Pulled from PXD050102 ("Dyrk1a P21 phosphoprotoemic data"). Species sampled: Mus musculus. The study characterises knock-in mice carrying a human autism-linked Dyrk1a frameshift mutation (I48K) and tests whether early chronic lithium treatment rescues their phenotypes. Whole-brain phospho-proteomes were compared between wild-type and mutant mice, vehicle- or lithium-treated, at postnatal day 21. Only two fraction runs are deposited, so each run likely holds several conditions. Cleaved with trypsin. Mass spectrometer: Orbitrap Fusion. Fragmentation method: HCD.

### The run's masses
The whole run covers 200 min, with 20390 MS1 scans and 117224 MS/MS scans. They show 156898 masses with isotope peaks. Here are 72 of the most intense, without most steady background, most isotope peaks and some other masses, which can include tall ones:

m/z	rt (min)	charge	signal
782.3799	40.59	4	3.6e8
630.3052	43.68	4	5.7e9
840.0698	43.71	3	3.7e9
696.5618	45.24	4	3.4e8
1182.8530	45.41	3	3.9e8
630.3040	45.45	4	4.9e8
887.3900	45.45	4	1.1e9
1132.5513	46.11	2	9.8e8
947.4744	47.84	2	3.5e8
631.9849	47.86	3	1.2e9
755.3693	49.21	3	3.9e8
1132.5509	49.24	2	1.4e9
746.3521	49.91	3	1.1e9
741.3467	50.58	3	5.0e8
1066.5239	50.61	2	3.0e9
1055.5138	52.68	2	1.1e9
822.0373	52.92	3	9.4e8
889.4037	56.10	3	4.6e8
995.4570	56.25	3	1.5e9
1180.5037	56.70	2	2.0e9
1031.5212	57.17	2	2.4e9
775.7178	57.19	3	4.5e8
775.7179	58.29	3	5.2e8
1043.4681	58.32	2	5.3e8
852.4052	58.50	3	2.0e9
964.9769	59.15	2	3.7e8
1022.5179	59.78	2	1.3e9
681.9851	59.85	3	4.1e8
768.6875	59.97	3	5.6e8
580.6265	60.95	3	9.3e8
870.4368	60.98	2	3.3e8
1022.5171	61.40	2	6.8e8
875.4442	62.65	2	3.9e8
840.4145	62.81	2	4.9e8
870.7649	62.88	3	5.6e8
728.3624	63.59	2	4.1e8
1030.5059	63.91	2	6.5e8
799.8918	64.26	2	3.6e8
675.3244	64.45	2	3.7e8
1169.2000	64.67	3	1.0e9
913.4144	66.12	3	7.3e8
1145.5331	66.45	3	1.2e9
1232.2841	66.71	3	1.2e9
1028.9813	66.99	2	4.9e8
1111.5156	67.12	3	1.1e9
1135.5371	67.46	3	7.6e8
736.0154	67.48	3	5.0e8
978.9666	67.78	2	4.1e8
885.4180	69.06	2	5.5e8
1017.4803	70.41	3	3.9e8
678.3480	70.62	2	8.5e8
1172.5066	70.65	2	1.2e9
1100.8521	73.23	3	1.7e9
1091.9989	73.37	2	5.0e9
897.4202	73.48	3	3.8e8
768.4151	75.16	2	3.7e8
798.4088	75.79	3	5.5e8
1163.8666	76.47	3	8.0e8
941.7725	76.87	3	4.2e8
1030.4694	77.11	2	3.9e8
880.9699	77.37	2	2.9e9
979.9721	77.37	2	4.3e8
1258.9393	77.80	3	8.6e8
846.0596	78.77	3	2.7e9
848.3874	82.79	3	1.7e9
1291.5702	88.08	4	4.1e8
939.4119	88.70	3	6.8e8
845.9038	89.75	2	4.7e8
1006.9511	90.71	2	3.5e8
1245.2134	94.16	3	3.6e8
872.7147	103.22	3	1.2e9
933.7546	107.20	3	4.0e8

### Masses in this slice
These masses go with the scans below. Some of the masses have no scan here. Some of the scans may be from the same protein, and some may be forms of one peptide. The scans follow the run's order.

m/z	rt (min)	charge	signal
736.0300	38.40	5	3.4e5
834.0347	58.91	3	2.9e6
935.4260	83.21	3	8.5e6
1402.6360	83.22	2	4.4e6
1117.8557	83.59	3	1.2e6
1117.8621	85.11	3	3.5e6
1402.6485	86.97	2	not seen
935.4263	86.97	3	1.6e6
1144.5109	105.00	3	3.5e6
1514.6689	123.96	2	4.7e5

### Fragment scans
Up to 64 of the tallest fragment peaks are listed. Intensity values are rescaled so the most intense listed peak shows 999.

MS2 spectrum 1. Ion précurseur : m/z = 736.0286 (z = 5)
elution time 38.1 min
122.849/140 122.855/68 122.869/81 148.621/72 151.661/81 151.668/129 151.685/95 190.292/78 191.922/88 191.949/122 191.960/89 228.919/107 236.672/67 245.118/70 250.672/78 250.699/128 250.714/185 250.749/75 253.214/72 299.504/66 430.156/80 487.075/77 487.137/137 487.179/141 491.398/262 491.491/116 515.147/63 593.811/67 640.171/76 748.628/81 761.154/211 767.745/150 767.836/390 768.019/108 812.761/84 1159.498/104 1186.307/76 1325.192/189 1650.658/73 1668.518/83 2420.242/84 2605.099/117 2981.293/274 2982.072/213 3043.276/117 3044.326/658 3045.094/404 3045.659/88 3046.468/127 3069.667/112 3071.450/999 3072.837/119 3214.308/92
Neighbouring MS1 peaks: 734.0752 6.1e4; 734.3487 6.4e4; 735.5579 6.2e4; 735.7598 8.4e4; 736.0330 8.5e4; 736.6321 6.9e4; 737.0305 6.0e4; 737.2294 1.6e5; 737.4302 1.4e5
Fragment assignments: no ion series assigned
Top candidate: no confident match

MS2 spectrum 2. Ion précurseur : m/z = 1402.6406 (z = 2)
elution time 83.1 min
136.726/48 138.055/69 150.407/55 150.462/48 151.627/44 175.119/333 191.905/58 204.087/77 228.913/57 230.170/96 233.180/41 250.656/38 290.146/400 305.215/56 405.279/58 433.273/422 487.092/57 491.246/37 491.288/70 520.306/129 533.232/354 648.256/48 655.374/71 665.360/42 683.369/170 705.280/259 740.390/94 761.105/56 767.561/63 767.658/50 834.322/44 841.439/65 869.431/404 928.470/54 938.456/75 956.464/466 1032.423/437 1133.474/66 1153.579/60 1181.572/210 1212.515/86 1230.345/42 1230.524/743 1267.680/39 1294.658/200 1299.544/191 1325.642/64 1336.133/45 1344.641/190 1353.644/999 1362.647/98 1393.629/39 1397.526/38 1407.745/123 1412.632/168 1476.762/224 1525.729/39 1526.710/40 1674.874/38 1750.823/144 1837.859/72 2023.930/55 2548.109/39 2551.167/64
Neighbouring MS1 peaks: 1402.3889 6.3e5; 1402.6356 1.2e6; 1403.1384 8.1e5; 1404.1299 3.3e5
Fragment assignments: 175.119 y1 | 290.146 y2 | 533.232 y4 | 648.256 y5 | 705.280 y6 | 834.322 y7 | 1032.423 y9 | 1133.474 y10 | 1230.524 y11 | 1397.526 y12 | 433.273 b1 | 520.306 b2 | 683.369 b3 | 740.390 b4 | 869.431 b5 | 956.464 b6 | 1181.572 b8 | 1294.658 b9 | 1407.745 b10 | 1212.515 y11-H2O | 1299.544 y12-H3PO4 | 1412.632 y13-H3PO4 | 1750.823 y16-H3PO4 | 1837.859 y17-H3PO4 | 2023.930 y19-H3PO4 | 665.360 b3-H2O | 938.456 b6-H2O | 1476.762 b11-H3PO4 | 1674.874 b13-H3PO4 | 405.279 a1 | 655.374 a3 | 841.439 a5 | 928.470 a6 | 1153.579 a8 | 1353.644 p-H3PO4(2+) | 1393.629 p-H2O(2+) | 305.215 whole tag
Top candidate: [TMTpro]-QSYGESPQLLS[Phospho]PTPTEGDQDDR (0.99)
Protein: Isoform 4 of Actin-binding LIM protein 2 (Ablim2, Q8BL65-4) (or a close relative)

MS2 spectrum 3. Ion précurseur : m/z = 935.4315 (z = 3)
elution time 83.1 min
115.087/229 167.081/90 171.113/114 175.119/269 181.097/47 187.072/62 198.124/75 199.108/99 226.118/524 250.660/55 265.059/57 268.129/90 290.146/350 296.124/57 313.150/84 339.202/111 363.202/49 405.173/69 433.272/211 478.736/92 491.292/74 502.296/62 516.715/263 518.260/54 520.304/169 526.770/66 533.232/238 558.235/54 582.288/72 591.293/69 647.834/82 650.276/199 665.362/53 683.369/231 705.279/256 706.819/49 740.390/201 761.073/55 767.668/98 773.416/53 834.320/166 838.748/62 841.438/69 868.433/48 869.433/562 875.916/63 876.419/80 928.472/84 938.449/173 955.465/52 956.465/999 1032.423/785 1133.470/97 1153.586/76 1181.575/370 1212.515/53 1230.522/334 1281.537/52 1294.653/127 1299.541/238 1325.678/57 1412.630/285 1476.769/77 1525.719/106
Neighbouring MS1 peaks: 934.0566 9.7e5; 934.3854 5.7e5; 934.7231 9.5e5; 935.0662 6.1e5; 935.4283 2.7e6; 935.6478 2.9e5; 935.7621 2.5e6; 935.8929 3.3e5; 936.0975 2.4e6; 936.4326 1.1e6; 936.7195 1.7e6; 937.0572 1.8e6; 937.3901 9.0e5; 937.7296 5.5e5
The same neutral mass as scan 2, at another charge and at about the same time. Shared peaks include that scan's y1, y2, y4, y6, y7, y9, y10 and y11.
Fragment assignments: 175.119 y1 | 290.146 y2 | 405.173 y3 | 533.232 y4 | 705.279 y6 | 834.320 y7 | 1032.423 y9 | 516.715 y9(2+) | 1133.470 y10 | 1230.522 y11 | 433.272 b1 | 520.304 b2 | 683.369 b3 | 740.390 b4 | 869.433 b5 | 956.465 b6 | 1181.575 b8 | 1294.653 b9 | 558.235 y10-H2O(2+) | 1212.515 y11-H2O | 1299.541 y12-H3PO4 | 650.276 y12-H3PO4(2+) | 1412.630 y13-H3PO4 | 706.819 y13-H3PO4(2+) | 1525.719 y14-H3PO4 | 875.916 y16-H3PO4(2+) | 502.296 b2-H2O | 665.362 b3-H2O | 938.449 b6-H2O | 1476.769 b11-H3PO4 | 841.438 a5 | 928.472 a6 | 1153.586 a8 | 171.113 PT-CO internal | 181.097 PT-H2O internal | 187.072 GE internal | 198.124 PQ-CO internal | 199.108 PT internal | 226.118 PQ internal | 265.059 S[Phospho]P internal | 313.150 SPQ internal | 339.202 PQL internal | 876.419 y16-H3PO4(2+) iso1
Top candidate: [TMTpro]-QSYGESPQLLS[Phospho]PTPTEGDQDDR (0.99)
Protein: Isoform 4 of Actin-binding LIM protein 2 (Ablim2, Q8BL65-4) (or a close relative)

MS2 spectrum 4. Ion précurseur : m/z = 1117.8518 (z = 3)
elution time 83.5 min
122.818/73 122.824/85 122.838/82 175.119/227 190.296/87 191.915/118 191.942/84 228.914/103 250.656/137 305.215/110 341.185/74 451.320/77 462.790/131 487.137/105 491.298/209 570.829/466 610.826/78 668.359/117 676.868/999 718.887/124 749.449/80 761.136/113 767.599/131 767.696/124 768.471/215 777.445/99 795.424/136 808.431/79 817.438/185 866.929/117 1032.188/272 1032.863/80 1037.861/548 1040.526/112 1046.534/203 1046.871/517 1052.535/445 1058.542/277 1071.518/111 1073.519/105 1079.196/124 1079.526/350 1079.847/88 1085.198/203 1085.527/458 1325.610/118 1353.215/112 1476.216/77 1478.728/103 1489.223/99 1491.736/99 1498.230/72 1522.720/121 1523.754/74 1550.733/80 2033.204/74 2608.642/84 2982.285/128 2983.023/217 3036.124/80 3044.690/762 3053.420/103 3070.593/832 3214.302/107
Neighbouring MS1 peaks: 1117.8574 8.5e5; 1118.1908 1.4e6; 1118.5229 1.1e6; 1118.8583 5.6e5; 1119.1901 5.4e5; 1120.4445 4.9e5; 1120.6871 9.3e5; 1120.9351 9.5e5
Fragment assignments: 175.119 y1 | 768.471 y7 | 462.790 y8(2+) | 570.829 y10(2+) | 676.868 y12(2+) | 777.445 b5 | 668.359 y12-NH3(2+) | 817.438 y15-H3PO4(2+) | 1522.720 b14-H3PO4 | 749.449 a5 | 1085.198 p-H3PO4(3+) | 305.215 whole tag | 1085.527 p-H3PO4(3+) iso1
Top candidate: [TMTpro]-TNSGIS[Phospho]SASGGSTEPTT[Phospho]PDSERPAQALLR (0.50); alternatively [TMTpro]-TNSGISS[Phospho]ASGGSTEPTT[Phospho]PDSERPAQALLR (0.15); alternatively [TMTpro]-TNSGIS[Phospho]SASGGSTEPT[Phospho]TPDSERPAQALLR (0.10)
Protein: Ral GTPase-activating protein subunit beta (Ralgapb, Q8BQZ4), if the peptide is right

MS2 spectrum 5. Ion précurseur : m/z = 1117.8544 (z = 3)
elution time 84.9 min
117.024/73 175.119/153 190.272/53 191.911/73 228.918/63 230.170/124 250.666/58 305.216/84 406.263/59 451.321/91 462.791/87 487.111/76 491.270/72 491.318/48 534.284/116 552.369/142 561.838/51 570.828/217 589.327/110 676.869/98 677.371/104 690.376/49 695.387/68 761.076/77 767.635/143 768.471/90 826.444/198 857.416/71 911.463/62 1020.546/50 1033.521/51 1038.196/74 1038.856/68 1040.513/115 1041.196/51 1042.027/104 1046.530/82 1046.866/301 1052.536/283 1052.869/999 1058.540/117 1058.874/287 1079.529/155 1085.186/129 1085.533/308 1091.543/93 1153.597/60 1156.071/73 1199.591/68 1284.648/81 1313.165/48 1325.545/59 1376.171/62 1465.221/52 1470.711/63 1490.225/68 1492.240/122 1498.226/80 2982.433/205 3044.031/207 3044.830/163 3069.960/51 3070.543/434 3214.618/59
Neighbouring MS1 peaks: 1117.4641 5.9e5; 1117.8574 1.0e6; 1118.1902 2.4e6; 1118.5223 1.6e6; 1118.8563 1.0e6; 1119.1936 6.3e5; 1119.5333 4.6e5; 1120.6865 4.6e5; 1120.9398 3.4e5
Fragment assignments: 175.119 y1 | 768.471 y7 | 462.791 y8(2+) | 570.828 y10(2+) | 676.869 y12(2+) | 826.444 y15(2+) | 1042.027 y20(2+) | 1085.533 y21(2+) | 406.263 b1 | 857.416 b5 | 1033.521 y20-NH3(2+) | 1156.071 y23-NH3(2+) | 589.327 b3-H3PO4 | 1085.186 p-H3PO4(3+) | 305.216 whole tag | 677.371 y12(2+) iso1
Top candidate: [TMTpro]-TNS[Phospho]GIS[Phospho]SASGGSTEPTTPDSERPAQALLR (0.45); alternatively [TMTpro]-TNS[Phospho]GISS[Phospho]ASGGSTEPTTPDSERPAQALLR (0.30); alternatively [TMTpro]-TNS[Phospho]GISSAS[Phospho]GGSTEPTTPDSERPAQALLR (0.05)
Protein: Ral GTPase-activating protein subunit beta (Ralgapb, Q8BQZ4)

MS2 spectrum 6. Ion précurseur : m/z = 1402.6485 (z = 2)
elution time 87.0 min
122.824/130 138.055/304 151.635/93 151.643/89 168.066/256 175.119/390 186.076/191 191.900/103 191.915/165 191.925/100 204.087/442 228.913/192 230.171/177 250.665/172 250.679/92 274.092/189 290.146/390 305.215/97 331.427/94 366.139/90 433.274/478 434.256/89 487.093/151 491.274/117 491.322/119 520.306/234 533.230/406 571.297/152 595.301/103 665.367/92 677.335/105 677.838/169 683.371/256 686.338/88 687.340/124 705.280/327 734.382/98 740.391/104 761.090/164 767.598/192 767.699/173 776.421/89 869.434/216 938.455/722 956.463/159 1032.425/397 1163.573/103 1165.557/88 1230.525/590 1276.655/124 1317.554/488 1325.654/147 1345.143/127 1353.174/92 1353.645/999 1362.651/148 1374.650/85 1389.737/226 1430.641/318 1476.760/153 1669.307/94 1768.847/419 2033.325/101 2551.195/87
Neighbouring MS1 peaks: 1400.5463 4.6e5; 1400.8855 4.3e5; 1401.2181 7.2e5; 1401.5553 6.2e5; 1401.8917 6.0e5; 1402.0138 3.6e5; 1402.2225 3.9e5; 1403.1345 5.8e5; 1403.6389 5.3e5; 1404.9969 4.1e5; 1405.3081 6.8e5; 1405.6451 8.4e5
Same neutral mass as scan 3, in a different charge state, but 4 min later. A modification may sit on another residue here, which would move the fragments between the two sites. Shared peaks include that scan's b4, b5, y1, y2, y4, y6, y9 and y11.
Fragment assignments: 175.119 y1 | 290.146 y2 | 533.230 y4 | 705.280 y6 | 1032.425 y9 | 1230.525 y11 | 1317.554 y12 | 1430.641 y13 | 1768.847 y16 | 433.274 b1 | 520.306 b2 | 683.371 b3 | 740.391 b4 | 869.434 b5 | 938.455 b6-H3PO4 | 1163.573 b8-H3PO4 | 1276.655 b9-H3PO4 | 1389.737 b10-H3PO4 | 1476.760 b11-H3PO4 | 1353.645 p-H3PO4(2+) | 305.215 whole tag
Top candidate: [TMTpro]-QSYGES[Phospho]PQLLSPTPTEGDQDDR (0.90)
Protein: Isoform 4 of Actin-binding LIM protein 2 (Ablim2, Q8BL65-4) (or a close relative)

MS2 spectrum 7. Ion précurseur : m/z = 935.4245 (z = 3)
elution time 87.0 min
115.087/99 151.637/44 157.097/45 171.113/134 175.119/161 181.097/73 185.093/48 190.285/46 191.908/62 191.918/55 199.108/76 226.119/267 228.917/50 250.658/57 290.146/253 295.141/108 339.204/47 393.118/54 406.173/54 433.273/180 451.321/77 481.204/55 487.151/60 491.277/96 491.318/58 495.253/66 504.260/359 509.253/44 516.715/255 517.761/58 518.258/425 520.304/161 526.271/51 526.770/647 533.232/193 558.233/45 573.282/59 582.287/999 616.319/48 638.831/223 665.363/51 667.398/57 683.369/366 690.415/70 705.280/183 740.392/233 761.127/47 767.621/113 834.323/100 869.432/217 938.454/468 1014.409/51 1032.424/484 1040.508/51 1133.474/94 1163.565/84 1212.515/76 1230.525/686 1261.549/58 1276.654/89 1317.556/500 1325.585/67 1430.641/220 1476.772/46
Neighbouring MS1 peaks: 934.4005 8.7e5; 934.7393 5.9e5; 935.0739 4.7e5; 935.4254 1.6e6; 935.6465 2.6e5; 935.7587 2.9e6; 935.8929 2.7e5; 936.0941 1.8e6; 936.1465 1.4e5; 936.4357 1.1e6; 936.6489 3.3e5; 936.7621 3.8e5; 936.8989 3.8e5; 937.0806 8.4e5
The same neutral mass as scan 2, at another charge, but 4 min later. A modification may sit on another residue here, which would move the fragments between the two sites. Recurring here: scan 2's b5, y1, y2, y4, y6, y7, y9 and y11.
Fragment assignments: 175.119 y1 | 290.146 y2 | 533.232 y4 | 705.280 y6 | 834.323 y7 | 1032.424 y9 | 516.715 y9(2+) | 1230.525 y11 | 1317.556 y12 | 1430.641 y13 | 433.273 b1 | 520.304 b2 | 683.369 b3 | 740.392 b4 | 869.432 b5 | 1133.474 b7 | 1261.549 b8 | 1014.409 y9-H2O | 558.233 y10-H2O(2+) | 1212.515 y11-H2O | 665.363 b3-H2O | 938.454 b6-H3PO4 | 1163.565 b8-H3PO4 | 1276.654 b9-H3PO4 | 1476.772 b11-H3PO4 | 157.097 SP-CO internal | 171.113 PT-CO internal | 181.097 PT-H2O internal | 185.093 SP internal | 199.108 PT internal | 226.119 PQ internal | 339.204 PQL internal | 393.118 S[Phospho]PQ internal
Top candidate: [TMTpro]-QSYGES[Phospho]PQLLSPTPTEGDQDDR (0.99)
Protein: Isoform 4 of Actin-binding LIM protein 2 (Ablim2, Q8BL65-4) (or a close relative)

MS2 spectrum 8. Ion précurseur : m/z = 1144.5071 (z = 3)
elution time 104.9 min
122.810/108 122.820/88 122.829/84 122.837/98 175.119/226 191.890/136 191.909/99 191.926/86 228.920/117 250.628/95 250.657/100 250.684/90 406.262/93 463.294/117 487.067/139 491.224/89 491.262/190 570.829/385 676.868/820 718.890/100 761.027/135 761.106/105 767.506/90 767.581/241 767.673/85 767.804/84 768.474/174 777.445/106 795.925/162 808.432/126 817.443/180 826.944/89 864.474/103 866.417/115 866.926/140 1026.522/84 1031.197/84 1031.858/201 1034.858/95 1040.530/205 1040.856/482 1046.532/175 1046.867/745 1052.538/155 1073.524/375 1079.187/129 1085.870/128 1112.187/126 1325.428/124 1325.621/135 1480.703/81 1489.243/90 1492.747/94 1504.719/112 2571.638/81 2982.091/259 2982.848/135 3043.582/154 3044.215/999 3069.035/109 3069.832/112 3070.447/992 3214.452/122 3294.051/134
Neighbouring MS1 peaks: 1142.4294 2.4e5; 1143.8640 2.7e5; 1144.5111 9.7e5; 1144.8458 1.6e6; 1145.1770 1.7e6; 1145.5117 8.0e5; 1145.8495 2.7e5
Fragment assignments: 175.119 y1 | 768.474 y7 | 570.829 y10(2+) | 676.868 y12(2+) | 866.417 y15(2+) | 406.262 b1 | 777.445 b5 | 864.474 b6 | 817.443 y15-H3PO4(2+) | 866.926 y15(2+) iso1
Top candidate: [TMTpro]-TNSGISS[Phospho]ASGGS[Phospho]TEPTT[Phospho]PDSERPAQALLR (0.25); alternatively [TMTpro]-TNSGISS[Phospho]AS[Phospho]GGSTEPTT[Phospho]PDSERPAQALLR (0.20); alternatively [TMTpro]-TNSGISS[Phospho]ASGGST[Phospho]EPTT[Phospho]PDSERPAQALLR (0.15)
Protein: Ral GTPase-activating protein subunit beta (Ralgapb, Q8BQZ4), if the peptide is right

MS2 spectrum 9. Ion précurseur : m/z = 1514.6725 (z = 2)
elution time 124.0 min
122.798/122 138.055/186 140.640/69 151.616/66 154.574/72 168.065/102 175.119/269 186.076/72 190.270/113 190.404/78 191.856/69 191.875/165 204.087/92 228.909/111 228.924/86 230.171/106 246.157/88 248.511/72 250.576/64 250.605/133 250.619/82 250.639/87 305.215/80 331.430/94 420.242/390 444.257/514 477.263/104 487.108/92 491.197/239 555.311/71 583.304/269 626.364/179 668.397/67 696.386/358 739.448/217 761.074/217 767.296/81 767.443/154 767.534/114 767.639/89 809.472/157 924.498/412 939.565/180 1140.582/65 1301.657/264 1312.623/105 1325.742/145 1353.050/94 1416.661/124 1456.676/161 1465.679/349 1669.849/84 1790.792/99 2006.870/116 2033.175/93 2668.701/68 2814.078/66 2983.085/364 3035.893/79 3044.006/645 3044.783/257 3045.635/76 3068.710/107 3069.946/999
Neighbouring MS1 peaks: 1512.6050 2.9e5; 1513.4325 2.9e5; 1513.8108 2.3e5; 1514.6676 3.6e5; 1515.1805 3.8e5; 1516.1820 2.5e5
Fragment assignments: 175.119 y1 | 246.157 y2 | 444.257 y4 | 420.242 b1 | 583.304 b2 | 696.386 b3 | 809.472 b4 | 924.498 b5 | 1140.582 b7 | 1312.623 b9 | 626.364 y6-H3PO4 | 739.448 y7-H3PO4 | 939.565 y9-H3PO4 | 1301.657 y12-H3PO4 | 1790.792 y17-H3PO4 | 2006.870 y19-H3PO4 | 555.311 a2 | 668.397 a3 | 1465.679 p-H3PO4(2+) | 305.215 whole tag
Top candidate: [TMTpro]-DYILDSEGDSDDSC[Carbamidomethyl]DTVILS[Phospho]PTAR (0.99)
Protein: SPRY domain containing 3 (Spryd3, E9Q9B3)

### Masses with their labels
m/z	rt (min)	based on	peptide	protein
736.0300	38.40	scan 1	no label	-
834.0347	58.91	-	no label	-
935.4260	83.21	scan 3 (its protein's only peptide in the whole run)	[TMTpro]-QSYGESPQLLS[Phospho]PTPTEGDQDDR	Ablim2 (or a close relative) (rests on one peptide)
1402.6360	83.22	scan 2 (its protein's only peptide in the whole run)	[TMTpro]-QSYGESPQLLS[Phospho]PTPTEGDQDDR	Ablim2 (or a close relative) (rests on one peptide)
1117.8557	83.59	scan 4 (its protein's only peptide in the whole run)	[TMTpro]-TNSGIS[Phospho]SASGGSTEPTT[Phospho]PDSERPAQALLR (uncertain)	Ralgapb, if the peptide is right (rests on one peptide)
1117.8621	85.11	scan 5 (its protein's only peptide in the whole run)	[TMTpro]-TNS[Phospho]GIS[Phospho]SASGGSTEPTTPDSERPAQALLR (site uncertain)	Ralgapb (rests on one peptide)
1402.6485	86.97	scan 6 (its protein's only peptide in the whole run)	[TMTpro]-QSYGES[Phospho]PQLLSPTPTEGDQDDR	Ablim2 (or a close relative) (rests on one peptide)
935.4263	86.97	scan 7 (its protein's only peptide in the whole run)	[TMTpro]-QSYGES[Phospho]PQLLSPTPTEGDQDDR	Ablim2 (or a close relative) (rests on one peptide)
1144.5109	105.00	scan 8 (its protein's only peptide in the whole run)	[TMTpro]-TNSGISS[Phospho]ASGGS[Phospho]TEPTT[Phospho]PDSERPAQALLR (only a guess)	Ralgapb, if the peptide is right (rests on one peptide)
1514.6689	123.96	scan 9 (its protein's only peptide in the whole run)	[TMTpro]-DYILDSEGDSDDSC[Carbamidomethyl]DTVILS[Phospho]PTAR	Spryd3 (rests on one peptide)